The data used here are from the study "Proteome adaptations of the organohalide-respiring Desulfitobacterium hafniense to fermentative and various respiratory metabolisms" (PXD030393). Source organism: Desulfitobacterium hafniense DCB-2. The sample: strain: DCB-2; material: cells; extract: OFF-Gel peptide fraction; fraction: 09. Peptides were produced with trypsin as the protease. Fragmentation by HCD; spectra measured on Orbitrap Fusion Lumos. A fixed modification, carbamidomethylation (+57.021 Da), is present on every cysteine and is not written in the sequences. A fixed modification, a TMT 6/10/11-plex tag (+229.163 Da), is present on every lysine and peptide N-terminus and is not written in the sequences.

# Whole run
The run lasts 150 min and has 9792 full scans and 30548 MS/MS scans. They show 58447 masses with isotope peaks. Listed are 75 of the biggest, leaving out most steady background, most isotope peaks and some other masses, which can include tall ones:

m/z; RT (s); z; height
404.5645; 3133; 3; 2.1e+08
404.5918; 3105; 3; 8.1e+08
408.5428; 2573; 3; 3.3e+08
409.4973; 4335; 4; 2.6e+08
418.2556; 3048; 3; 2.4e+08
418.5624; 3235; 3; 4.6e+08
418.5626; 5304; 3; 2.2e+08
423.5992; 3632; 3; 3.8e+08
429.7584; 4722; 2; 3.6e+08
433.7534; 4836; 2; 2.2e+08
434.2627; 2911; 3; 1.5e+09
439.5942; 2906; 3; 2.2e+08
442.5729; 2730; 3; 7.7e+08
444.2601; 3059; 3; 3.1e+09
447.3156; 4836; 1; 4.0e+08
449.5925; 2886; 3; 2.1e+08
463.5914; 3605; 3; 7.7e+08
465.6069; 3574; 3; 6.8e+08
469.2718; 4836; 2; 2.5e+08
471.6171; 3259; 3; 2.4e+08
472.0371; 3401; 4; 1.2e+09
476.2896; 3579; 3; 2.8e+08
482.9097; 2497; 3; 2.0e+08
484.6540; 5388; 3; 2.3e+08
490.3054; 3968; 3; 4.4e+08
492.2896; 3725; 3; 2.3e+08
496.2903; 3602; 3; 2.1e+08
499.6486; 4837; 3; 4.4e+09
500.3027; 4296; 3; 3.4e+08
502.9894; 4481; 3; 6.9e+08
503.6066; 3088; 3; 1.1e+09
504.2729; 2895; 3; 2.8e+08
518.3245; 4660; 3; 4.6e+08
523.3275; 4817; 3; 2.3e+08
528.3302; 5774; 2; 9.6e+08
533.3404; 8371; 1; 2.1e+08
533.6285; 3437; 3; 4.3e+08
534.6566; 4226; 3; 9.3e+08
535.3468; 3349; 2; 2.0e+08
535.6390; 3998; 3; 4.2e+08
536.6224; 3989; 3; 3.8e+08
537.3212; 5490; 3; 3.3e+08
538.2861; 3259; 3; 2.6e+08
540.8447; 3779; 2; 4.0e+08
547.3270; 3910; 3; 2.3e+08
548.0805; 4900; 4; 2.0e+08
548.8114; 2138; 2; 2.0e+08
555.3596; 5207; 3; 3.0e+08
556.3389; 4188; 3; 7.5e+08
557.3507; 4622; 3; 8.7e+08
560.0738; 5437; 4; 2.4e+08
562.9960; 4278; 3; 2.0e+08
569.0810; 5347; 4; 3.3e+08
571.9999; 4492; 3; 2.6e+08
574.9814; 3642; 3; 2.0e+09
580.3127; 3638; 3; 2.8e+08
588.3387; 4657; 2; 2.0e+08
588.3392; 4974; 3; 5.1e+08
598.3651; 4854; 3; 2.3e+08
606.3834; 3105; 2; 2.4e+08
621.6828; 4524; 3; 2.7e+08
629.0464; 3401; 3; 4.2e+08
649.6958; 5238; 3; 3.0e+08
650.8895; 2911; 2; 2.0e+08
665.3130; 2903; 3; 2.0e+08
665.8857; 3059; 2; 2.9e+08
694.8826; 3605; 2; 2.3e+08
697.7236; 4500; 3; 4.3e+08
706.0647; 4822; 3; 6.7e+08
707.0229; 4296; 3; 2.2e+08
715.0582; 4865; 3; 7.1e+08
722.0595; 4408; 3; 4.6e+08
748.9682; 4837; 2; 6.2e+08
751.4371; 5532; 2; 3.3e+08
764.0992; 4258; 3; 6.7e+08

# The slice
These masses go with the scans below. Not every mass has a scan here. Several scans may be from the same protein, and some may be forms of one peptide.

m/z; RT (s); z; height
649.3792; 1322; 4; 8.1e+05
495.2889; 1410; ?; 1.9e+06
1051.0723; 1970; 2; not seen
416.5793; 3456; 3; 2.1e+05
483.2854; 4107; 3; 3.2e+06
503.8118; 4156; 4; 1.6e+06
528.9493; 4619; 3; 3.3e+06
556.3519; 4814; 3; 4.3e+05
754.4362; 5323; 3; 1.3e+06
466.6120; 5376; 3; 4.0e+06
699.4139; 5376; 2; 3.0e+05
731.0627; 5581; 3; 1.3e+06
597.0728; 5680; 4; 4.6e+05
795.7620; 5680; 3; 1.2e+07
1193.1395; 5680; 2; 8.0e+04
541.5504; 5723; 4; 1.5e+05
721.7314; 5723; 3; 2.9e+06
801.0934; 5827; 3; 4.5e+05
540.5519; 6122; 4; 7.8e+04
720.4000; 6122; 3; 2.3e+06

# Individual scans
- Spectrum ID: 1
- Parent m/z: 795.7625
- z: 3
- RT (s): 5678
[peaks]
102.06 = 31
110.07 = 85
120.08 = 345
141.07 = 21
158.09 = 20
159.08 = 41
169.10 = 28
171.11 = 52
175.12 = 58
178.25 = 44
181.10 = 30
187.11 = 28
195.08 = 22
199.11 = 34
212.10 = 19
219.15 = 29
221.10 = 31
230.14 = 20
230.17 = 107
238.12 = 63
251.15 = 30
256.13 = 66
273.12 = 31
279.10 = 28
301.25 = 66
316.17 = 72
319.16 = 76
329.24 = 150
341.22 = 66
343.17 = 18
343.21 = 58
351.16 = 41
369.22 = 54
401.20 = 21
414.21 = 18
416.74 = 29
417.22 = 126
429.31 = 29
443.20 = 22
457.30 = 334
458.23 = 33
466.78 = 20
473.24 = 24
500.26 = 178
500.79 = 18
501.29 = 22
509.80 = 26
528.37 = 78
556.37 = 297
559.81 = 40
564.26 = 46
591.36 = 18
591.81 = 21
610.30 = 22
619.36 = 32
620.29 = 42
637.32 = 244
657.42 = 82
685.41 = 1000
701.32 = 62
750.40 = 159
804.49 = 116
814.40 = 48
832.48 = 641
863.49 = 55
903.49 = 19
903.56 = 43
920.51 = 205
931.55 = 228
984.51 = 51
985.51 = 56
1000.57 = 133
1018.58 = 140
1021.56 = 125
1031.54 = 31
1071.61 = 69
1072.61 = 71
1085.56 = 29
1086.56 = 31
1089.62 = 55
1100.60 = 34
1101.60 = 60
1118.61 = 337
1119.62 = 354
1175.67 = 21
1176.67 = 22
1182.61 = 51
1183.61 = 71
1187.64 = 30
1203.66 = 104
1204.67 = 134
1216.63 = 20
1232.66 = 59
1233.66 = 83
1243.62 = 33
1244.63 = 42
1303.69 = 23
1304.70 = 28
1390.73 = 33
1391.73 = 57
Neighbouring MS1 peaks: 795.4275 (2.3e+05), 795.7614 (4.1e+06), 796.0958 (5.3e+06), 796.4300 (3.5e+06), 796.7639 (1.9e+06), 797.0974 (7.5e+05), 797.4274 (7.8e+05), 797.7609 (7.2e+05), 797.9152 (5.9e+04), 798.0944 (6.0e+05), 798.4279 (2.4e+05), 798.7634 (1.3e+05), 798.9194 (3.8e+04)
Fragment annotation: [(175.12, "y1"), (417.22, "y4"), (564.26, "y5"), (701.32, "y6"), (351.16, "y6 2+"), (814.40, "y7"), (984.51, "y9"), (1085.56, "y10"), (1182.61, "y11"), (591.81, "y11 2+"), (329.24, "b1"), (457.30, "b2"), (556.37, "b3"), (685.41, "b4"), (832.48, "b5"), (931.55, "b6"), (1018.58, "b7"), (1089.62, "b8"), (1203.66, "b9"), (158.09, "y1-NH3"), (343.17, "y3-NH3"), (500.26, "y5-CH4SO"), (637.32, "y6-CH4SO"), (319.16, "y6-CH4SO 2+"), (750.40, "y7-CH4SO"), (863.49, "y8-CH4SO"), (920.51, "y9-CH4SO"), (1021.56, "y10-CH4SO"), (1118.61, "y11-CH4SO"), (559.81, "y11-CH4SO 2+"), (1232.66, "y12-CH4SO"), (1303.69, "y13-CH4SO"), (1390.73, "y14-CH4SO"), (1000.57, "b7-H2O"), (1071.61, "b8-H2O"), (301.25, "a1"), (429.31, "a2"), (528.37, "a3"), (657.42, "a4"), (804.49, "a5"), (903.56, "a6"), (1175.67, "a9"), (141.07, "internal SA-H2O"), (159.08, "internal SA"), (169.10, "internal VS-H2O"), (171.11, "internal GL"), (181.10, "internal PT-H2O"), (187.11, "internal VS"), (199.11, "internal PT"), (212.10, "internal NP"), (238.12, "internal PTG-H2O"), (251.15, "internal LH"), (256.13, "internal PTG"), (273.12, "internal SAN"), (369.22, "internal PTGL"), (619.36, "internal PTGLLH"), (102.06, "E immonium"), (110.07, "H immonium"), (120.08, "F immonium"), (230.17, "cleaved tag"), (985.51, "y9 isotope"), (1072.61, "b8-H2O isotope"), (1086.56, "y10 isotope"), (1119.62, "y11-CH4SO isotope"), (1176.67, "a9 isotope"), (1183.61, "y11 isotope"), (1204.67, "b9 isotope"), (1233.66, "y12-CH4SO isotope"), (1304.70, "y13-CH4SO isotope")]
Peptide call: VQVEFVSANPTGLLHM(ox)GNAR (99%)
From: Arginine--tRNA ligase (argS, B8FZ89)

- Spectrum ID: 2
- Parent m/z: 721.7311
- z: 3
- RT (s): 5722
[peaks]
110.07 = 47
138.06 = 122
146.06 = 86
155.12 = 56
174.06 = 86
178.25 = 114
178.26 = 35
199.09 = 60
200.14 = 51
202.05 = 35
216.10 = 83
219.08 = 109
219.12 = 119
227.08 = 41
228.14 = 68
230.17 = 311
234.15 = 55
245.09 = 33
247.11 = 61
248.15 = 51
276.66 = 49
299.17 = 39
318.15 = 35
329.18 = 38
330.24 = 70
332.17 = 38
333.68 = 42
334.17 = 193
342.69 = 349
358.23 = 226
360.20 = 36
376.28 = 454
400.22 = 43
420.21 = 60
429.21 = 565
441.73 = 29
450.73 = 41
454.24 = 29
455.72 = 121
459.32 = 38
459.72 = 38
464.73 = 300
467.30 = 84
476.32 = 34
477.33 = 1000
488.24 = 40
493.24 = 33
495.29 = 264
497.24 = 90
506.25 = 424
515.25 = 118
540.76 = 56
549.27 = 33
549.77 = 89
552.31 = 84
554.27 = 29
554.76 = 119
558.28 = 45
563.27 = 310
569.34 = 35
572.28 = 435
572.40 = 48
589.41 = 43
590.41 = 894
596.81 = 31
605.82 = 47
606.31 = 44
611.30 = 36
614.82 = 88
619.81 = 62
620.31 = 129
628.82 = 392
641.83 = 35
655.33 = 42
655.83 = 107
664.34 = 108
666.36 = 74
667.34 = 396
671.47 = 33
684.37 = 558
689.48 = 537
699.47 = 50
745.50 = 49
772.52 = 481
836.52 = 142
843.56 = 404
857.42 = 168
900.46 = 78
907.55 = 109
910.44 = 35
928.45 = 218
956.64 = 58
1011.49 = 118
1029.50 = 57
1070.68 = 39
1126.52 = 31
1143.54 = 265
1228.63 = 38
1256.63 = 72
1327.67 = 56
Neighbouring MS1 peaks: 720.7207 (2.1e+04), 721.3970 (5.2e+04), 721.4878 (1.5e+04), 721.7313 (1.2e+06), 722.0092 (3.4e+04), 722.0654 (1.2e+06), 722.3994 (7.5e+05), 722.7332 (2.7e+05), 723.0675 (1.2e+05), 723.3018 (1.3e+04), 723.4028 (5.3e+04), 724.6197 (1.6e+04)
Fragment annotation: [(376.28, "y1"), (477.33, "y2"), (590.41, "y3"), (689.48, "y4"), (836.52, "y5"), (907.55, "y6"), (358.23, "b1"), (495.29, "b2"), (248.15, "b2 2+"), (552.31, "b3"), (276.66, "b3 2+"), (667.34, "b4"), (334.17, "b4 2+"), (857.42, "b5"), (429.21, "b5 2+"), (928.45, "b6"), (464.73, "b6 2+"), (1029.50, "b7"), (515.25, "b7 2+"), (1143.54, "b8"), (572.28, "b8 2+"), (1256.63, "b9"), (628.82, "b9 2+"), (1327.67, "b10"), (664.34, "b10 2+"), (459.32, "y2-H2O"), (572.40, "y3-H2O"), (671.47, "y4-H2O"), (772.52, "y5-CH4SO"), (843.56, "y6-CH4SO"), (956.64, "y7-CH4SO"), (1070.68, "y8-CH4SO"), (420.21, "b5-H2O 2+"), (910.44, "b6-H2O"), (455.72, "b6-H2O 2+"), (1011.49, "b7-H2O"), (506.25, "b7-H2O 2+"), (1126.52, "b8-NH3"), (563.27, "b8-H2O 2+"), (619.81, "b9-H2O 2+"), (620.31, "b9-NH3 2+"), (655.33, "b10-H2O 2+"), (655.83, "b10-NH3 2+"), (330.24, "a1"), (467.30, "a2"), (900.46, "a6"), (1228.63, "a9"), (200.14, "internal NL-CO"), (216.10, "internal TN"), (219.08, "internal AM(ox)"), (219.12, "internal M(ox)V-CO"), (228.14, "internal NL"), (247.11, "internal M(ox)V"), (299.17, "internal NLA"), (318.15, "internal AM(ox)V"), (329.18, "internal TNL"), (332.17, "internal LAM(ox)"), (360.20, "internal M(ox)VL"), (400.22, "internal ATNL"), (110.07, "H immonium"), (230.17, "cleaved tag")]
Peptide call: QHGDW(kyn)ATNLAM(ox)VLTK (90%)
From: Arginine--tRNA ligase (argS, B8FZ89)

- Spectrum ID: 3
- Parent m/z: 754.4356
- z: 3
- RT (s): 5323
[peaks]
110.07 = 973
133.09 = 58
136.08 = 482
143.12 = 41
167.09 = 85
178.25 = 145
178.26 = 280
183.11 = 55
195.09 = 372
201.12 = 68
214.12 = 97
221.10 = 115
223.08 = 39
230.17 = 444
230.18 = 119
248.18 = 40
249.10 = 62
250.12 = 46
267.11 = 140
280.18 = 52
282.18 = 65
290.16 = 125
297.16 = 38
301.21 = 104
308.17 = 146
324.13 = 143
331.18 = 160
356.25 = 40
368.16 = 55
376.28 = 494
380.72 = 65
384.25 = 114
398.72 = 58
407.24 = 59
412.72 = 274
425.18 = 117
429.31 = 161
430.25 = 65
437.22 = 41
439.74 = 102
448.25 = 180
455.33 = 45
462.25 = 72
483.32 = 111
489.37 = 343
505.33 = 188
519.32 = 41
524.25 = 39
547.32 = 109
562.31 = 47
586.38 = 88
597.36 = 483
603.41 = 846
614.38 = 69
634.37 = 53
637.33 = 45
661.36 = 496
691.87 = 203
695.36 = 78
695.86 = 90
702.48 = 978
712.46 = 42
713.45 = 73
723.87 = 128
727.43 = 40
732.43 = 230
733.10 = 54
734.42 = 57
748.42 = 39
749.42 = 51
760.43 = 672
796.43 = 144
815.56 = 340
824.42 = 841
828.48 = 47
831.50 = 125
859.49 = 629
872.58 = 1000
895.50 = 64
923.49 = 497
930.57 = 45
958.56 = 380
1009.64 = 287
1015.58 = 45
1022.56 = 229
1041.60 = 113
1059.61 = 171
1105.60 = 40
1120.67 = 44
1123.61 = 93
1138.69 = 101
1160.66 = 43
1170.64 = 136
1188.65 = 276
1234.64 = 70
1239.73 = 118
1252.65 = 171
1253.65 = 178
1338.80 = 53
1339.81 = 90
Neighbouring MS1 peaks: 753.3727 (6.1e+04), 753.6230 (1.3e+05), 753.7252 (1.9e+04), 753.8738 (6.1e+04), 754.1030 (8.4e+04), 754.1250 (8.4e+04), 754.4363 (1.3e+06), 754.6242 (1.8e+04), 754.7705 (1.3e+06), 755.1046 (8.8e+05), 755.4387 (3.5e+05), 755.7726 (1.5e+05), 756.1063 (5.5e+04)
Fragment annotation: [(376.28, "y1"), (489.37, "y2"), (603.41, "y3"), (702.48, "y4"), (815.56, "y5"), (872.58, "y6"), (1009.64, "y7"), (505.33, "y7 2+"), (1138.69, "y8"), (1239.73, "y9"), (1338.80, "y10"), (301.21, "b1"), (448.25, "b2"), (547.32, "b3"), (661.36, "b4"), (824.42, "b5"), (923.49, "b6"), (1022.56, "b7"), (1123.61, "b8"), (1252.65, "b9"), (695.36, "b10 2+"), (723.87, "b11 2+"), (586.38, "y3-NH3"), (1120.67, "y8-H2O"), (384.25, "b2-CH4SO"), (483.32, "b3-CH4SO"), (597.36, "b4-CH4SO"), (760.43, "b5-CH4SO"), (859.49, "b6-CH4SO"), (958.56, "b7-CH4SO"), (1059.61, "b8-CH4SO"), (1105.60, "b8-H2O"), (1188.65, "b9-CH4SO"), (1234.64, "b9-H2O"), (519.32, "a3"), (796.43, "a5"), (895.50, "a6"), (733.10, "p-CH4SO 3+"), (167.09, "internal HG-CO"), (183.11, "internal VT-H2O"), (195.09, "internal HG"), (201.12, "internal VT"), (214.12, "internal VN"), (249.10, "internal EH-H2O"), (267.11, "internal EH"), (308.17, "internal HGI"), (324.13, "internal EHG"), (368.16, "internal TEH"), (407.24, "internal HGIV"), (425.18, "internal TEHG"), (437.22, "internal EHGI"), (110.07, "H immonium"), (136.08, "Y immonium"), (230.17, "cleaved tag"), (695.86, "b10 2+ isotope"), (1253.65, "b9 isotope")]
Peptide call: AM(ox)VNYVVTEHGIVNLK (99%)
From: Probable butyrate:acetyl-CoA coenzyme A-transferase (Dhaf_2858, B8FXG2)

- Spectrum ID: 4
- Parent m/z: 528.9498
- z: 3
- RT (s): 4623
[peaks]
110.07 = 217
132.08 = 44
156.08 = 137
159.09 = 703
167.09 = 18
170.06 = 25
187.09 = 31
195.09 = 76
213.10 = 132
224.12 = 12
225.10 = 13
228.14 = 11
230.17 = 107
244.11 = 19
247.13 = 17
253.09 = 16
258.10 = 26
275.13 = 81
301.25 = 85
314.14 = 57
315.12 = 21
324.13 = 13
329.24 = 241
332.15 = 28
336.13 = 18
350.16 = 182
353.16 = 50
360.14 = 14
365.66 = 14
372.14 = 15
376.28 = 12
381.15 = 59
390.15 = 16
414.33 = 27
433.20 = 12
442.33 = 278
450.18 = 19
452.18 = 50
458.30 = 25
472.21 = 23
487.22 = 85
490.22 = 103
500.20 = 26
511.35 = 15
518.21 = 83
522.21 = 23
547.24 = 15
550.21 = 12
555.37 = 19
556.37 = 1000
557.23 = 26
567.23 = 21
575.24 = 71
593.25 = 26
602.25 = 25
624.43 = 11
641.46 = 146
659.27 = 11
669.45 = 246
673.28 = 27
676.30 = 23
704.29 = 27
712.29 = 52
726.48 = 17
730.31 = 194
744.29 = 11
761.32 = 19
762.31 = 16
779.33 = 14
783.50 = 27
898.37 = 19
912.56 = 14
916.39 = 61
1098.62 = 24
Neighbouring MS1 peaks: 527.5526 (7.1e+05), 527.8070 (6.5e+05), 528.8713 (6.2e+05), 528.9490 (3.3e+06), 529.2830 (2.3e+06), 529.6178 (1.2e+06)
Fragment annotation: [(156.08, "y1"), (213.10, "y2"), (350.16, "y3"), (487.22, "y4"), (244.11, "y4 2+"), (602.25, "y5"), (673.28, "y6"), (730.31, "y7"), (365.66, "y7 2+"), (916.39, "y8"), (329.24, "b1"), (442.33, "b2"), (556.37, "b3"), (669.45, "b4"), (912.56, "b6"), (1098.62, "b8"), (195.09, "y2-H2O"), (332.15, "y3-H2O"), (712.29, "y7-H2O"), (898.37, "y8-H2O"), (301.25, "a1"), (414.33, "a2"), (641.46, "a4"), (225.10, "internal DH-CO"), (228.14, "internal IN"), (247.13, "internal HH-CO"), (253.09, "internal DH"), (275.13, "internal HH"), (324.13, "internal ADH"), (381.15, "internal GADH"), (390.15, "internal DHH"), (110.07, "H immonium"), (159.09, "W immonium"), (230.17, "cleaved tag")]
Peptide call: VINIWGADHHGH (99%)
From: Arginine--tRNA ligase (argS, B8FZ89)

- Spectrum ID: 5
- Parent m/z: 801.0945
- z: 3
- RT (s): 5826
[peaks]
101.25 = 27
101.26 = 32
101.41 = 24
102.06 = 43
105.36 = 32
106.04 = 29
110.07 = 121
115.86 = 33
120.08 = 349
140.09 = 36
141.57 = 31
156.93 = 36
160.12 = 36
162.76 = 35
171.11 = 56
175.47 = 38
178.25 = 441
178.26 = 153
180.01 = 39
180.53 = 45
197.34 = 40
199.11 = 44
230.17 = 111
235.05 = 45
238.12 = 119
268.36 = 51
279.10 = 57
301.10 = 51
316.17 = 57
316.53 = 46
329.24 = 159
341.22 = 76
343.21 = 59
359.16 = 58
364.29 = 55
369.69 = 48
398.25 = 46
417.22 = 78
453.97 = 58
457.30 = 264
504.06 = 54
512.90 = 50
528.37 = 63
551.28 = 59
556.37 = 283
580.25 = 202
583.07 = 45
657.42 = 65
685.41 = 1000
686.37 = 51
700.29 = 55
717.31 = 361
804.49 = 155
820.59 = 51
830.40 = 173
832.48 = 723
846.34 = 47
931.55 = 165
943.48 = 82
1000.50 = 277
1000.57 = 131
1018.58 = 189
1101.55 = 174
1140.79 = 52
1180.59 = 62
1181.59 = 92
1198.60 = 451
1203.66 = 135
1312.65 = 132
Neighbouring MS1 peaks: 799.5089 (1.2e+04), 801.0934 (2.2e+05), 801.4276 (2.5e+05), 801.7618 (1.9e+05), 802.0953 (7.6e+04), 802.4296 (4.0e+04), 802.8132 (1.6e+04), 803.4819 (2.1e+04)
Relative to scan 1, the neutral mass is about 16.00 Da heavier. The peaks in common include scan 1's b2, b3, b4, b5, b6, b7, b9 and y4. Moved by the same mass, divided by the ion's charge: that scan's y5 to 580.25, y6 to 717.31, y6 2+ to 359.16, y7 to 830.40, y9 to 1000.50.
Fragment annotation: [(417.22, "y4"), (580.25, "y5"), (717.31, "y6"), (359.16, "y6 2+"), (830.40, "y7"), (943.48, "y8"), (1000.50, "y9"), (1101.55, "y10"), (551.28, "y10 2+"), (1198.60, "y11"), (1312.65, "y12"), (329.24, "b1"), (457.30, "b2"), (556.37, "b3"), (685.41, "b4"), (832.48, "b5"), (931.55, "b6"), (1018.58, "b7"), (1203.66, "b9"), (700.29, "y6-NH3"), (1180.59, "y11-H2O"), (1000.57, "b7-H2O"), (528.37, "a3"), (657.42, "a4"), (804.49, "a5"), (171.11, "internal GL"), (199.11, "internal PT"), (301.10, "internal HM(diox)"), (102.06, "E immonium"), (110.07, "H immonium"), (120.08, "F immonium"), (230.17, "cleaved tag")]
Peptide call: VQVEFVSANPTGLLHM(diox)GNAR (90%)
From: Arginine--tRNA ligase (argS, B8FZ89)

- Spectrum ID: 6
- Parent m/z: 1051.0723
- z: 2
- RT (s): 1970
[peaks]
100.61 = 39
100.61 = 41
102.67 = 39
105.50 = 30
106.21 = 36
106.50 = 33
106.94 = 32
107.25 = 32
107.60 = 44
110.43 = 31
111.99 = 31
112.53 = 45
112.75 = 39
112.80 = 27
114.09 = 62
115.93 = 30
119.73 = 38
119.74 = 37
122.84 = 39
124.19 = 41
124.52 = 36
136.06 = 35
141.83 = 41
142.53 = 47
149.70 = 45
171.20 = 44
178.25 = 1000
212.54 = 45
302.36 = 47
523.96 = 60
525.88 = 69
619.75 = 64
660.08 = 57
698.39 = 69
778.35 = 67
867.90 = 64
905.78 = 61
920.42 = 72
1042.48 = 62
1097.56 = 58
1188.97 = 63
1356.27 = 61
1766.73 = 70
Fragment annotation: no ion series assigned
Peptide call: no confident match

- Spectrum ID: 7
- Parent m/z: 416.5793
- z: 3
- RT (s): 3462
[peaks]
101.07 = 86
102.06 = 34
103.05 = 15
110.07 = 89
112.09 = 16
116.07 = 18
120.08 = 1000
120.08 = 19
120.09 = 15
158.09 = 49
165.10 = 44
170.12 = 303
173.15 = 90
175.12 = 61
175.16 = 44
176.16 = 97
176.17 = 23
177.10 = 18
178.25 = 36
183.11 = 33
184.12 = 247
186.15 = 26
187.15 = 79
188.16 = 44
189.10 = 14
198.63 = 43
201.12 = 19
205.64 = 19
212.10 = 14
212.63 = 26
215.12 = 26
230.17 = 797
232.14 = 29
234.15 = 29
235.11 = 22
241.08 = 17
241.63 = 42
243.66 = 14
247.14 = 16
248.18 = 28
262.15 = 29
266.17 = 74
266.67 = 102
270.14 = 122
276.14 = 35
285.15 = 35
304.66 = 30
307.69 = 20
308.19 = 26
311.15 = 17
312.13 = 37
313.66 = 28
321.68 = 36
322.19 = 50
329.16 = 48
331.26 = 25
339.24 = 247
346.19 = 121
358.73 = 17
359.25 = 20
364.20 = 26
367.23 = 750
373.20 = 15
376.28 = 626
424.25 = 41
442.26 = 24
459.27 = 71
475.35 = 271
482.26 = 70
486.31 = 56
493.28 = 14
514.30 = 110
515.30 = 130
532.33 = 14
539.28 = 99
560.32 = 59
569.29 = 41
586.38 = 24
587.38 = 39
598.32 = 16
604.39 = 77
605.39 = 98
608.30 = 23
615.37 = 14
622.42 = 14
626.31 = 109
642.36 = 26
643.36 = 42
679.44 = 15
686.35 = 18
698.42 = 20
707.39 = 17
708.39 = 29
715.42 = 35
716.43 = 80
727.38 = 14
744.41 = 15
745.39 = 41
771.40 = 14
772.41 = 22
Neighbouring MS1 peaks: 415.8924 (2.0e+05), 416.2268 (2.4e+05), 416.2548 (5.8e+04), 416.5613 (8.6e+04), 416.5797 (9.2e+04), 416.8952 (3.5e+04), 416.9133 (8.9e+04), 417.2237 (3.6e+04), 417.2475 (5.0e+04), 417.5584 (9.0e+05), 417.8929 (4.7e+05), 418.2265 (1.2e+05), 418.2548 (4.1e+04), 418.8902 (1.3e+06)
Fragment annotation: [(376.28, "y1"), (475.35, "y2"), (622.42, "y3"), (679.44, "y4"), (367.23, "b1"), (184.12, "b1 2+"), (482.26, "b2"), (241.63, "b2 2+"), (569.29, "b3"), (285.15, "b3 2+"), (626.31, "b4"), (313.66, "b4 2+"), (359.25, "y1-NH3"), (605.39, "y3-NH3"), (276.14, "b3-H2O 2+"), (608.30, "b4-H2O"), (304.66, "b4-H2O 2+"), (339.24, "a1"), (598.32, "a4"), (110.07, "H immonium"), (120.08, "F immonium"), (230.17, "cleaved tag")]
Peptide call: HDSGFVK (95%)
From: Arginine--tRNA ligase (argS, B8FZ89)

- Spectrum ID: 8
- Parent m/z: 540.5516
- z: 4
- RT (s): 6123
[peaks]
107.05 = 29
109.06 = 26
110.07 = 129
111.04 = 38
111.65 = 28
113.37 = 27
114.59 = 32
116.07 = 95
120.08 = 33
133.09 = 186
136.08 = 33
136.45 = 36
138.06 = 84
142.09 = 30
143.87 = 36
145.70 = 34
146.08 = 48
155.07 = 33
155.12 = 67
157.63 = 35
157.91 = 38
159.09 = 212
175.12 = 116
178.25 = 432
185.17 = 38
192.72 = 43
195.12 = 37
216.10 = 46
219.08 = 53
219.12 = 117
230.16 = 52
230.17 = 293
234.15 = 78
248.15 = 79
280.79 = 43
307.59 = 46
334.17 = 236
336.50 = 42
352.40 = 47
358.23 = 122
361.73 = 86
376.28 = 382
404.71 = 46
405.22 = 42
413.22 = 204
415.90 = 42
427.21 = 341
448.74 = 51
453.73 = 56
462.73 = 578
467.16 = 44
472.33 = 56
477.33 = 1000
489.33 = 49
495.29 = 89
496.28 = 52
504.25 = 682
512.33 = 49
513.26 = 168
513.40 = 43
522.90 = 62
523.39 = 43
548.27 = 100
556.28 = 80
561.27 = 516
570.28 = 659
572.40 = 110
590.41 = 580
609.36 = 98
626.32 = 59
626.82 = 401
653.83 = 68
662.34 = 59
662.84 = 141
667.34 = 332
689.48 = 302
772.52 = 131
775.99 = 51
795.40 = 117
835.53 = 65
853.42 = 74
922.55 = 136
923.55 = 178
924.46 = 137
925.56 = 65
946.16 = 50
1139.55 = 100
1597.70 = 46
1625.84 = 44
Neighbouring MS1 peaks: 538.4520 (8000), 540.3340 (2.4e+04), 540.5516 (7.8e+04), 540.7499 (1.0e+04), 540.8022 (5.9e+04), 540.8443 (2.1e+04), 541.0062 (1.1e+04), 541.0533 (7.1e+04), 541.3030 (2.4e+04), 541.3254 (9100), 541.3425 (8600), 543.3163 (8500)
Relative to scan 2, the neutral mass is about 3.99 Da lighter. Recurring here: scan 2's b2, b2 2+, b4, b4 2+, y1, y2, y3 and y4. Shifted by that mass, divided by the ion's charge: scan 2's b5 to 853.42, b5 2+ to 427.21, b6 to 924.46, b6 2+ to 462.73, b7 2+ to 513.26.
Fragment annotation: [(376.28, "y1"), (477.33, "y2"), (590.41, "y3"), (689.48, "y4"), (358.23, "b1"), (495.29, "b2"), (248.15, "b2 2+"), (667.34, "b4"), (334.17, "b4 2+"), (853.42, "b5"), (427.21, "b5 2+"), (924.46, "b6"), (462.73, "b6 2+"), (513.26, "b7 2+"), (1139.55, "b8"), (570.28, "b8 2+"), (626.82, "b9 2+"), (662.34, "b10 2+"), (230.16, "y2-H2O 2+"), (572.40, "y3-H2O"), (772.52, "y5-CH4SO"), (609.36, "y9-H2O 2+"), (453.73, "b6-H2O 2+"), (504.25, "b7-H2O 2+"), (561.27, "b8-H2O 2+"), (653.83, "b10-NH3 2+"), (216.10, "internal TN"), (219.08, "internal AM(ox)"), (110.07, "H immonium"), (159.09, "W immonium"), (230.17, "cleaved tag")]
Peptide call: QHGDWATNLAM(ox)VLTK (99%)
From: Arginine--tRNA ligase (argS, B8FZ89)

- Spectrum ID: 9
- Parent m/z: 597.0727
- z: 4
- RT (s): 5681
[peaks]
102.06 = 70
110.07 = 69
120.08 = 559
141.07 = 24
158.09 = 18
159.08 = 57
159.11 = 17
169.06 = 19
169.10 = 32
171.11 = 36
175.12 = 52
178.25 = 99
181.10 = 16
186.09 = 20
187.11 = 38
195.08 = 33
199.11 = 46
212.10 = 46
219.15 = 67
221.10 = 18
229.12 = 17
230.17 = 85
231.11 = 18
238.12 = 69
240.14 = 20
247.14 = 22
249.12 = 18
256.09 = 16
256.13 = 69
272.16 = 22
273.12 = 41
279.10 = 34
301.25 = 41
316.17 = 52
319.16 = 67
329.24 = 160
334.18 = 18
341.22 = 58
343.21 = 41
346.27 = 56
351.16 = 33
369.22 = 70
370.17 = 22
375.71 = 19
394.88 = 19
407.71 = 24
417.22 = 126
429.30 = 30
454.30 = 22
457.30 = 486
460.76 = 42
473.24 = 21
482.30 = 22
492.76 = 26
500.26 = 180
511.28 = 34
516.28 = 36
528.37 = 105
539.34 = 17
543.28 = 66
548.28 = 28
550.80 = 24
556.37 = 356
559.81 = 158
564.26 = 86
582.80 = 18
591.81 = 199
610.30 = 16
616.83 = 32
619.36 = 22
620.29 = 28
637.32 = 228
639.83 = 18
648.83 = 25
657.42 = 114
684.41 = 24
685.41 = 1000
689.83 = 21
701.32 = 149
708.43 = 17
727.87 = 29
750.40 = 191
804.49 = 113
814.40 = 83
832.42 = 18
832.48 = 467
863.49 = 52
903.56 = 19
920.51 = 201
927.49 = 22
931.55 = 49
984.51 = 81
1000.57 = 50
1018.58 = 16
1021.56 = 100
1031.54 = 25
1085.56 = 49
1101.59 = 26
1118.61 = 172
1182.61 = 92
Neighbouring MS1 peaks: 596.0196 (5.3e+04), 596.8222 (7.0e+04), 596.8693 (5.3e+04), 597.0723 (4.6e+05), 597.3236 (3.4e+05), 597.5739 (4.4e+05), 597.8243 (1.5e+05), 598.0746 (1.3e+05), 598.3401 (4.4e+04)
Same neutral mass as scan 1, at another charge and at about the same time. Shared peaks include that scan's y5, y6, y6 2+, y7, y9, y10, y11 and y11 2+.
Fragment annotation: [(175.12, "y1"), (417.22, "y4"), (564.26, "y5"), (701.32, "y6"), (351.16, "y6 2+"), (814.40, "y7"), (407.71, "y7 2+"), (927.49, "y8"), (984.51, "y9"), (492.76, "y9 2+"), (1085.56, "y10"), (543.28, "y10 2+"), (1182.61, "y11"), (591.81, "y11 2+"), (394.88, "y11 3+"), (648.83, "y12 2+"), (727.87, "y14 2+"), (329.24, "b1"), (457.30, "b2"), (556.37, "b3"), (685.41, "b4"), (832.48, "b5"), (931.55, "b6"), (1018.58, "b7"), (158.09, "y1-NH3"), (500.26, "y5-CH4SO"), (637.32, "y6-CH4SO"), (319.16, "y6-CH4SO 2+"), (750.40, "y7-CH4SO"), (375.71, "y7-CH4SO 2+"), (863.49, "y8-CH4SO"), (920.51, "y9-CH4SO"), (460.76, "y9-CH4SO 2+"), (1021.56, "y10-CH4SO"), (511.28, "y10-CH4SO 2+"), (1118.61, "y11-CH4SO"), (559.81, "y11-CH4SO 2+"), (582.80, "y11-H2O 2+"), (616.83, "y12-CH4SO 2+"), (639.83, "y12-H2O 2+"), (539.34, "b3-NH3"), (1000.57, "b7-H2O"), (301.25, "a1"), (429.30, "a2"), (528.37, "a3"), (657.42, "a4"), (804.49, "a5"), (903.56, "a6"), (141.07, "internal SA-H2O"), (159.08, "internal SA"), (159.11, "internal VS-CO"), (169.10, "internal VS-H2O"), (171.11, "internal GL"), (181.10, "internal PT-H2O"), (186.09, "internal AN"), (187.11, "internal VS"), (199.11, "internal PT"), (212.10, "internal NP"), (219.15, "internal FV-CO"), (229.12, "internal VE"), (238.12, "internal PTG-H2O"), (247.14, "internal FV"), (256.13, "internal PTG"), (272.16, "internal TGL"), (273.12, "internal SAN"), (316.17, "internal FVS-H2O"), (334.18, "internal FVS"), (369.22, "internal PTGL"), (370.17, "internal SANP"), (482.30, "internal PTGLL"), (619.36, "internal PTGLLH"), (102.06, "E immonium"), (110.07, "H immonium"), (120.08, "F immonium"), (230.17, "cleaved tag")]
Peptide call: VQVEFVSANPTGLLHM(ox)GNAR (99%)
From: Arginine--tRNA ligase (argS, B8FZ89)

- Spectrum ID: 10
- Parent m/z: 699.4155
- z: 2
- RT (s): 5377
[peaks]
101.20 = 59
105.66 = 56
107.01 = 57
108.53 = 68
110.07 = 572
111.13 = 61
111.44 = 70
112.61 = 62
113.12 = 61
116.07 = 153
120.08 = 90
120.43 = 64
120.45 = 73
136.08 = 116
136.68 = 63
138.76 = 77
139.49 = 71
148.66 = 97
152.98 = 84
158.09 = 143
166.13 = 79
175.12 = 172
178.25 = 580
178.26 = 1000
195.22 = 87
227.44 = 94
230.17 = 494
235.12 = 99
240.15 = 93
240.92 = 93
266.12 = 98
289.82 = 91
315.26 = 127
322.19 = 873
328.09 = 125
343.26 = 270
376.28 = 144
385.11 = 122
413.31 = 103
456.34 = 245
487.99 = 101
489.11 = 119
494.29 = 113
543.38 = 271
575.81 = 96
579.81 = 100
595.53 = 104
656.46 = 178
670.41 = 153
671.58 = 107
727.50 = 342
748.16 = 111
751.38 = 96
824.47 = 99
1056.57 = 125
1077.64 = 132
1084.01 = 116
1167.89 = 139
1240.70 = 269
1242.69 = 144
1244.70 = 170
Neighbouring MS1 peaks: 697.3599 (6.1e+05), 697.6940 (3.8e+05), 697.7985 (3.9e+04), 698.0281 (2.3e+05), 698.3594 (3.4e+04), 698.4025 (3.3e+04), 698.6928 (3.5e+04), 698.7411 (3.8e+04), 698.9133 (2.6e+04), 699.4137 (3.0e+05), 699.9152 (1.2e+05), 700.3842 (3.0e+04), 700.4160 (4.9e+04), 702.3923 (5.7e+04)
Fragment annotation: [(175.12, "y1"), (322.19, "y2"), (343.26, "b1"), (456.34, "b2"), (543.38, "b3"), (656.46, "b4"), (727.50, "b5"), (158.09, "y1-NH3"), (315.26, "a1"), (110.07, "H immonium"), (120.08, "F immonium"), (230.17, "cleaved tag")]
Peptide call: LISIAHPDFR (85%) or LISLAHPDFR (10%)
These differ only by I and L, which have the same mass.
From: Probable butyrate:acetyl-CoA coenzyme A-transferase (Dhaf_2858, B8FXG2)

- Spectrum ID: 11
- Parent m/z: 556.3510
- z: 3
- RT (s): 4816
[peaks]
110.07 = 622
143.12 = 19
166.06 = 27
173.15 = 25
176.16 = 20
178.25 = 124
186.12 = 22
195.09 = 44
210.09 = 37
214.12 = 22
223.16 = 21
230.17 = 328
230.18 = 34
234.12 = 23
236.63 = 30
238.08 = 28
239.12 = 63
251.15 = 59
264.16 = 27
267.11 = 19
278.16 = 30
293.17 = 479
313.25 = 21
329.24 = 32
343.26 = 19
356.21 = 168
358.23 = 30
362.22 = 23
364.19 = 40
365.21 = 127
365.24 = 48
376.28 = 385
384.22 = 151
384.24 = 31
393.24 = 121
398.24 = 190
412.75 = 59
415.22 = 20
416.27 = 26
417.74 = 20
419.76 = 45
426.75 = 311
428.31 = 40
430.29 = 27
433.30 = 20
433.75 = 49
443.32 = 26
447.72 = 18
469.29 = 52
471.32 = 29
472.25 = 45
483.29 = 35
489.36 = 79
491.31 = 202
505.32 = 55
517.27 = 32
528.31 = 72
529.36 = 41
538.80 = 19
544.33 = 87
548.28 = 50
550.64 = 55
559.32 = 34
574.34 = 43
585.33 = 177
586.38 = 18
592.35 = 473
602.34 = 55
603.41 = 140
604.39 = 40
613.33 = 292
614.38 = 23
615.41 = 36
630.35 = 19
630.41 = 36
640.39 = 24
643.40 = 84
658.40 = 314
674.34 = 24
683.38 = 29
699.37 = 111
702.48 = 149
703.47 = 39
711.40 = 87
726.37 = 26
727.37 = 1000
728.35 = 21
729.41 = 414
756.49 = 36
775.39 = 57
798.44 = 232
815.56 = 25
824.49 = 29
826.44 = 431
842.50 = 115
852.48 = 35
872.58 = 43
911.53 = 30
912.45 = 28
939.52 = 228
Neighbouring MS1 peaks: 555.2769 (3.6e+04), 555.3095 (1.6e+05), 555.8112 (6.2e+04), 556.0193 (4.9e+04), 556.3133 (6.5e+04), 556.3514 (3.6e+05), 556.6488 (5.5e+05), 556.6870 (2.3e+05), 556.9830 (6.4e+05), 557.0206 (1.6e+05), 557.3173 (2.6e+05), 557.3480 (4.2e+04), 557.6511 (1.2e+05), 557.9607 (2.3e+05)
Relative to scan 3, the neutral mass is about 594.25 Da lighter. Recurring here: scan 3's y1, y2, y3, y4, y5, y6 and y7 2+. Shifted by that mass, divided by the ion's charge: that scan's b6 to 329.24 (b1 here), b7 to 428.31 (b2 here), b8 to 529.36 (b3 here), b9 to 658.40 (b4 here), b10 2+ to 398.24 (b5 2+ here).
Fragment annotation: [(376.28, "y1"), (489.36, "y2"), (603.41, "y3"), (702.48, "y4"), (815.56, "y5"), (872.58, "y6"), (505.32, "y7 2+"), (329.24, "b1"), (428.31, "b2"), (529.36, "b3"), (658.40, "b4"), (398.24, "b5 2+"), (852.48, "b6"), (426.75, "b6 2+"), (483.29, "b7 2+"), (586.38, "y3-NH3"), (640.39, "b4-H2O"), (417.74, "b6-H2O 2+"), (630.41, "a4"), (824.49, "a6"), (110.07, "H immonium"), (230.17, "cleaved tag")]
Peptide call: VVTEHGIVNLK (99%)
From: Probable butyrate:acetyl-CoA coenzyme A-transferase (Dhaf_2858, B8FXG2)

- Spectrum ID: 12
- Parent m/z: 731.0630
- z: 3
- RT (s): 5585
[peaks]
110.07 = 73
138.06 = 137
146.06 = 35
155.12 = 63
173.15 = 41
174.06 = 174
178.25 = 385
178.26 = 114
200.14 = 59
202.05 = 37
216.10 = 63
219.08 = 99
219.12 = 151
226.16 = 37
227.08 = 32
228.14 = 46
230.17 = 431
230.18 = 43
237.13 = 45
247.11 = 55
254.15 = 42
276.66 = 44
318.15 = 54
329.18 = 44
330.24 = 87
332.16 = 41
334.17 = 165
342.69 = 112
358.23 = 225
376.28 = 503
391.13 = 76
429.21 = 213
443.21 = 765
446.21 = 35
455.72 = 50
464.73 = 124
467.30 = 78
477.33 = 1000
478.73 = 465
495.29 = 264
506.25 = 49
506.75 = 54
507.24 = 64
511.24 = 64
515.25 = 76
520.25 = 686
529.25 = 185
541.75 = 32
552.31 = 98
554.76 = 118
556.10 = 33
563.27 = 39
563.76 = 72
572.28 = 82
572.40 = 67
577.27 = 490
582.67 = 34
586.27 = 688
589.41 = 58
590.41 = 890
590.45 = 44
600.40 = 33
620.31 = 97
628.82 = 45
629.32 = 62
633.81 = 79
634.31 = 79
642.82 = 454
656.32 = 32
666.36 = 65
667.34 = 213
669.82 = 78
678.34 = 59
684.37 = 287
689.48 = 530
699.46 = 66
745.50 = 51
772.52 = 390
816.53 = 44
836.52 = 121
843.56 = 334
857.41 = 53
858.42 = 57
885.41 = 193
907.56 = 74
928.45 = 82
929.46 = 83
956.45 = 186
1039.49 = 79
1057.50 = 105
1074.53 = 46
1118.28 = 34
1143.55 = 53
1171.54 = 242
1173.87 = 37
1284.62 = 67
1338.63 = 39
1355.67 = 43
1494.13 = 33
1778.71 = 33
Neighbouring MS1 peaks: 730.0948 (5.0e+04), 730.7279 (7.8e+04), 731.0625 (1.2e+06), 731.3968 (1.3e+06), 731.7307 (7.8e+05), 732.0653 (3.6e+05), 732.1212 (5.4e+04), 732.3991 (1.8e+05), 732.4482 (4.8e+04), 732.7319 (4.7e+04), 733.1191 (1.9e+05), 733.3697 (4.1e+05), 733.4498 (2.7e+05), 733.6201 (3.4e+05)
Against scan 8, this peptide measures about 31.99 Da heavier. Recurring here: that scan's b1, b2, b4, b4 2+, y1, y2, y3 and y4. Moved by the same mass, divided by the ion's charge: scan 8's b5 to 885.41, b5 2+ to 443.21, b6 to 956.45, b6 2+ to 478.73, b7 2+ to 529.25.
Fragment annotation: [(376.28, "y1"), (477.33, "y2"), (590.41, "y3"), (689.48, "y4"), (836.52, "y5"), (907.56, "y6"), (358.23, "b1"), (495.29, "b2"), (552.31, "b3"), (276.66, "b3 2+"), (667.34, "b4"), (334.17, "b4 2+"), (885.41, "b5"), (443.21, "b5 2+"), (956.45, "b6"), (478.73, "b6 2+"), (1057.50, "b7"), (529.25, "b7 2+"), (1171.54, "b8"), (586.27, "b8 2+"), (1284.62, "b9"), (642.82, "b9 2+"), (1355.67, "b10"), (678.34, "b10 2+"), (572.40, "y3-H2O"), (772.52, "y5-CH4SO"), (843.56, "y6-CH4SO"), (1039.49, "b7-H2O"), (520.25, "b7-H2O 2+"), (577.27, "b8-H2O 2+"), (633.81, "b9-H2O 2+"), (634.31, "b9-NH3 2+"), (1338.63, "b10-NH3"), (669.82, "b10-NH3 2+"), (330.24, "a1"), (467.30, "a2"), (857.41, "a5"), (928.45, "a6"), (1143.55, "a8"), (200.14, "internal NL-CO"), (216.10, "internal TN"), (219.08, "internal AM(ox)"), (219.12, "internal M(ox)V-CO"), (228.14, "internal NL"), (247.11, "internal M(ox)V"), (318.15, "internal AM(ox)V"), (329.18, "internal TNL"), (332.16, "internal LAM(ox)"), (391.13, "internal GDW(diox)"), (446.21, "internal NLAM(ox)"), (110.07, "H immonium"), (230.17, "cleaved tag"), (858.42, "a5 isotope"), (929.46, "a6 isotope")]
Peptide call: QHGDW(diox)ATNLAM(ox)VLTK (90%)
From: Arginine--tRNA ligase (argS, B8FZ89)

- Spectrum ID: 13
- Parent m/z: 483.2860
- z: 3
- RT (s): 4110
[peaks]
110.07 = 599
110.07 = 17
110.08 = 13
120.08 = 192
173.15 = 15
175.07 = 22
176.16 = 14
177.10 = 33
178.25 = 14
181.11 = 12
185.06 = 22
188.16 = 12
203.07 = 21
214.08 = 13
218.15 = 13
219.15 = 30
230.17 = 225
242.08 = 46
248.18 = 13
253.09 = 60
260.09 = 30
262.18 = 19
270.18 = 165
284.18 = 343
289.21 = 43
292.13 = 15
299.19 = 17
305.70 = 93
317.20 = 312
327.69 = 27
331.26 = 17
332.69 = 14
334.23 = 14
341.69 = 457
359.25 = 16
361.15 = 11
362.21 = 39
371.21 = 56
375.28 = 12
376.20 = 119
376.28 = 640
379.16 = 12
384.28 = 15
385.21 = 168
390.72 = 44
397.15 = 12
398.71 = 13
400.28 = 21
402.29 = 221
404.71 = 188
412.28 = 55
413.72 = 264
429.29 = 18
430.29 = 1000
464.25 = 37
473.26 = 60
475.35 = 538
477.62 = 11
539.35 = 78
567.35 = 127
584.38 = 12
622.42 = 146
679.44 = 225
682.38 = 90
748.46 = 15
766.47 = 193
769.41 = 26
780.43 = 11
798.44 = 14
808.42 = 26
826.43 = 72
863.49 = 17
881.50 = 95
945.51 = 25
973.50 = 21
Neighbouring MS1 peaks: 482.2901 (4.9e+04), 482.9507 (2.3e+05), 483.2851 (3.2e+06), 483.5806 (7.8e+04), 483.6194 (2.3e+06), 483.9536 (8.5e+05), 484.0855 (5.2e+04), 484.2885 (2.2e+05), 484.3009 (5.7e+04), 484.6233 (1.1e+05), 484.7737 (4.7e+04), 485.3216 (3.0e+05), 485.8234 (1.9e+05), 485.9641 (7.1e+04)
Against scan 7, this peptide measures about 200.12 Da heavier. Shared peaks include that scan's y1, y2, y3 and y4. Moved by the same mass, divided by the ion's charge: that scan's b1 to 567.35 (b3 here), b1 2+ to 284.18 (b3 2+ here), b2 to 682.38 (b4 here), b2 2+ to 341.69 (b4 2+ here), b3 to 769.41 (b5 here).
Fragment annotation: [(376.28, "y1"), (475.35, "y2"), (622.42, "y3"), (679.44, "y4"), (766.47, "y5"), (881.50, "y6"), (317.20, "b1"), (430.29, "b2"), (567.35, "b3"), (284.18, "b3 2+"), (682.38, "b4"), (341.69, "b4 2+"), (769.41, "b5"), (385.21, "b5 2+"), (826.43, "b6"), (413.72, "b6 2+"), (973.50, "b7"), (359.25, "y1-NH3"), (748.46, "y5-H2O"), (863.49, "y6-H2O"), (412.28, "b2-H2O"), (332.69, "b4-H2O 2+"), (376.20, "b5-H2O 2+"), (808.42, "b6-H2O"), (404.71, "b6-H2O 2+"), (289.21, "a1"), (402.29, "a2"), (539.35, "a3"), (798.44, "a6"), (945.51, "a7"), (175.07, "internal DS-CO"), (185.06, "internal DS-H2O"), (203.07, "internal DS"), (242.08, "internal DSG-H2O"), (253.09, "internal HD"), (260.09, "internal DSG"), (292.13, "internal SGF"), (397.15, "internal HDSG"), (110.07, "H immonium"), (120.08, "F immonium"), (230.17, "cleaved tag")]
Peptide call: SLHDSGFVK (99%)
From: Arginine--tRNA ligase (argS, B8FZ89)

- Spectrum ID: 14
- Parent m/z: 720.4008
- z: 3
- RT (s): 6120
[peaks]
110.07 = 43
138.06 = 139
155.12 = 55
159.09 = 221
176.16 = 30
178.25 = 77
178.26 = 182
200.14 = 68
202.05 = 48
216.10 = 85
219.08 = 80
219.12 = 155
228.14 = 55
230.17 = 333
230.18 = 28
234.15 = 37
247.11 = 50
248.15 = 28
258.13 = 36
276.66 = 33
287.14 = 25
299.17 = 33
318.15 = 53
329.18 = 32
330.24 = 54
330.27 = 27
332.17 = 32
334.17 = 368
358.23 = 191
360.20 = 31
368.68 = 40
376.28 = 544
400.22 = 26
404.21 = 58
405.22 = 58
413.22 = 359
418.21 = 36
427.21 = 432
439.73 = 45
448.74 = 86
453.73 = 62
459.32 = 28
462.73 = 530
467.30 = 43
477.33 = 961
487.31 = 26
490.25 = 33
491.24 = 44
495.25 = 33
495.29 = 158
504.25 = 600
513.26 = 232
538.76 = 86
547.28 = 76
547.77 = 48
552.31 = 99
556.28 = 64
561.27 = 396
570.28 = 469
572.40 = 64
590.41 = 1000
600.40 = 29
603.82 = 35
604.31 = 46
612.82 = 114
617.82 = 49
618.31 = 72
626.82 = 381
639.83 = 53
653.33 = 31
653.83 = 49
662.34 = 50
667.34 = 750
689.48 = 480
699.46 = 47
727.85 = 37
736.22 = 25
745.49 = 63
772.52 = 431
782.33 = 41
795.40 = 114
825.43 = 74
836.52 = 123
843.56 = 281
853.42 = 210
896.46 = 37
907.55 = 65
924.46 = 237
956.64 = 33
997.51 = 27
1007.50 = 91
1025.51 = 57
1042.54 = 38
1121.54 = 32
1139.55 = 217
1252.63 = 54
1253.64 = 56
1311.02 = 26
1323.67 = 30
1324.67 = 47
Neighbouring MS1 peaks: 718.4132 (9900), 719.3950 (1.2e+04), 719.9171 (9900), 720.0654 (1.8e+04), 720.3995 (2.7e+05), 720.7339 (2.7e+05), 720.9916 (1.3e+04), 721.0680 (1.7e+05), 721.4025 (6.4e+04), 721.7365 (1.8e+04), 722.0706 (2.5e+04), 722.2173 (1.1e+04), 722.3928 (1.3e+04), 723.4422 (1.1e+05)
Same neutral mass as scan 8, at another charge and at about the same time. The peaks in common include that scan's b8, b8 2+, b9 2+, b10 2+, y1, y2, y3 and y4.
Fragment annotation: [(376.28, "y1"), (477.33, "y2"), (590.41, "y3"), (689.48, "y4"), (836.52, "y5"), (907.55, "y6"), (358.23, "b1"), (495.29, "b2"), (248.15, "b2 2+"), (552.31, "b3"), (276.66, "b3 2+"), (667.34, "b4"), (334.17, "b4 2+"), (853.42, "b5"), (427.21, "b5 2+"), (924.46, "b6"), (462.73, "b6 2+"), (1025.51, "b7"), (513.26, "b7 2+"), (1139.55, "b8"), (570.28, "b8 2+"), (1252.63, "b9"), (626.82, "b9 2+"), (1323.67, "b10"), (662.34, "b10 2+"), (459.32, "y2-H2O"), (572.40, "y3-H2O"), (772.52, "y5-CH4SO"), (843.56, "y6-CH4SO"), (956.64, "y7-CH4SO"), (418.21, "b5-H2O 2+"), (453.73, "b6-H2O 2+"), (1007.50, "b7-H2O"), (504.25, "b7-H2O 2+"), (1121.54, "b8-H2O"), (561.27, "b8-H2O 2+"), (617.82, "b9-H2O 2+"), (618.31, "b9-NH3 2+"), (653.33, "b10-H2O 2+"), (653.83, "b10-NH3 2+"), (330.24, "a1"), (467.30, "a2"), (825.43, "a5"), (896.46, "a6"), (200.14, "internal NL-CO"), (216.10, "internal TN"), (219.08, "internal AM(ox)"), (219.12, "internal M(ox)V-CO"), (228.14, "internal NL"), (247.11, "internal M(ox)V"), (258.13, "internal WA"), (287.14, "internal ATN"), (299.17, "internal NLA"), (318.15, "internal AM(ox)V"), (329.18, "internal TNL"), (332.17, "internal LAM(ox)"), (360.20, "internal M(ox)VL"), (400.22, "internal ATNL"), (110.07, "H immonium"), (159.09, "W immonium"), (230.17, "cleaved tag"), (1253.64, "b9 isotope"), (1324.67, "b10 isotope")]
Peptide call: QHGDWATNLAM(ox)VLTK (99%)
From: Arginine--tRNA ligase (argS, B8FZ89)

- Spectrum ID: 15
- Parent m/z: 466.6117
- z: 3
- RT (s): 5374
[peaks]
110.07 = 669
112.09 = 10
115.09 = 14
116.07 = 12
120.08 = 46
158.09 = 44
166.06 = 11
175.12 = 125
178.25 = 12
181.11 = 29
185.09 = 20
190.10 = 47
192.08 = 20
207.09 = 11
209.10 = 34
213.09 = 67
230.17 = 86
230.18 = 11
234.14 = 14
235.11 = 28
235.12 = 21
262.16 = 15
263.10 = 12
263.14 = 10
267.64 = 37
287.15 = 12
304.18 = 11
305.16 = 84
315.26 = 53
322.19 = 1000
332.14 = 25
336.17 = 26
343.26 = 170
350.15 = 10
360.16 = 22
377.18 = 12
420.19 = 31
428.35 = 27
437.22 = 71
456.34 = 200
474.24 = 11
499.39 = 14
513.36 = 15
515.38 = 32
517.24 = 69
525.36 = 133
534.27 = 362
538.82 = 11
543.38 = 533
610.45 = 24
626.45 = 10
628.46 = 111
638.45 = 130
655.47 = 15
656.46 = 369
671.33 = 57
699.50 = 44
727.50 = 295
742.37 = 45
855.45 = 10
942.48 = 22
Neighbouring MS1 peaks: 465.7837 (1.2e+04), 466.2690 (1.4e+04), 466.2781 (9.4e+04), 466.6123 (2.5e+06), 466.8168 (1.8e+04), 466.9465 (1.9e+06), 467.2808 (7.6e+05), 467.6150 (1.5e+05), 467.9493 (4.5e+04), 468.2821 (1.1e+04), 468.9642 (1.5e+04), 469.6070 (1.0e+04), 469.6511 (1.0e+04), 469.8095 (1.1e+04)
The same neutral mass as scan 10, in a different charge state and at about the same time. Recurring here: that scan's b1, b2, b3, b4, b5, y1 and y2.
Fragment annotation: [(175.12, "y1"), (322.19, "y2"), (437.22, "y3"), (534.27, "y4"), (267.64, "y4 2+"), (671.33, "y5"), (336.17, "y5 2+"), (742.37, "y6"), (855.45, "y7"), (942.48, "y8"), (343.26, "b1"), (456.34, "b2"), (543.38, "b3"), (656.46, "b4"), (727.50, "b5"), (538.82, "b8 2+"), (158.09, "y1-NH3"), (304.18, "y2-H2O"), (305.16, "y2-NH3"), (420.19, "y3-NH3"), (517.24, "y4-NH3"), (525.36, "b3-H2O"), (638.45, "b4-H2O"), (315.26, "a1"), (428.35, "a2"), (515.38, "a3"), (628.46, "a4"), (699.50, "a5"), (181.11, "internal AH-CO"), (185.09, "internal PD-CO"), (209.10, "internal AH"), (213.09, "internal PD"), (235.11, "internal DF-CO"), (235.12, "internal HP"), (263.10, "internal DF"), (350.15, "internal HPD"), (360.16, "internal PDF"), (110.07, "H immonium"), (112.09, "R-NH3 immonium"), (120.08, "F immonium"), (230.17, "cleaved tag")]
Peptide call: LISIAHPDFR (85%) or LISLAHPDFR (10%)
These differ only by I and L, which have the same mass.
From: Probable butyrate:acetyl-CoA coenzyme A-transferase (Dhaf_2858, B8FXG2)

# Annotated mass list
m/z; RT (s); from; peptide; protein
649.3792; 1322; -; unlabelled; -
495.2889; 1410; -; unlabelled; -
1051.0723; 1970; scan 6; unlabelled; -
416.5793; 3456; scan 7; HDSGFVK; argS
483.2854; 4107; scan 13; SLHDSGFVK; argS
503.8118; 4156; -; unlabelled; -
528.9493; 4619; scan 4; VINIWGADHHGH; argS
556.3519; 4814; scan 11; VVTEHGIVNLK; Probable butyrate:acetyl-CoA coenzyme A-transferase (B8FXG2)
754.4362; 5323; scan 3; AM(ox)VNYVVTEHGIVNLK; Probable butyrate:acetyl-CoA coenzyme A-transferase (B8FXG2)
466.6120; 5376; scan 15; LISIAHPDFR; Probable butyrate:acetyl-CoA coenzyme A-transferase (B8FXG2)
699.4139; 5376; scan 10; LISIAHPDFR; Probable butyrate:acetyl-CoA coenzyme A-transferase (B8FXG2)
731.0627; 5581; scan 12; QHGDW(diox)ATNLAM(ox)VLTK; argS
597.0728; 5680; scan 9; VQVEFVSANPTGLLHM(ox)GNAR; argS
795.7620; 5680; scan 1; VQVEFVSANPTGLLHM(ox)GNAR; argS
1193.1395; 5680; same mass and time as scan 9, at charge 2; VQVEFVSANPTGLLHM(ox)GNAR; argS
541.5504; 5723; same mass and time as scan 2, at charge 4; QHGDW(kyn)ATNLAM(ox)VLTK; argS
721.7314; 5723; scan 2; QHGDW(kyn)ATNLAM(ox)VLTK; argS
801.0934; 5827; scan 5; VQVEFVSANPTGLLHM(diox)GNAR; argS
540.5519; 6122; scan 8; QHGDWATNLAM(ox)VLTK; argS
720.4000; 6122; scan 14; QHGDWATNLAM(ox)VLTK; argS

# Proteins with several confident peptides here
- Scans 1, 2, 4, 5, 7, 8, 9, 12, 13 and 14: 5 peptides of Arginine--tRNA ligase (argS, B8FZ89). These scans cover residues 45-59, 128-147, 268-276 and 338-349 of its 561 residues.
- Scans 3, 10, 11 and 15: 3 peptides of Probable butyrate:acetyl-CoA coenzyme A-transferase (Dhaf_2858, B8FXG2). These scans cover residues 391-406 and 417-426 of its 446 residues.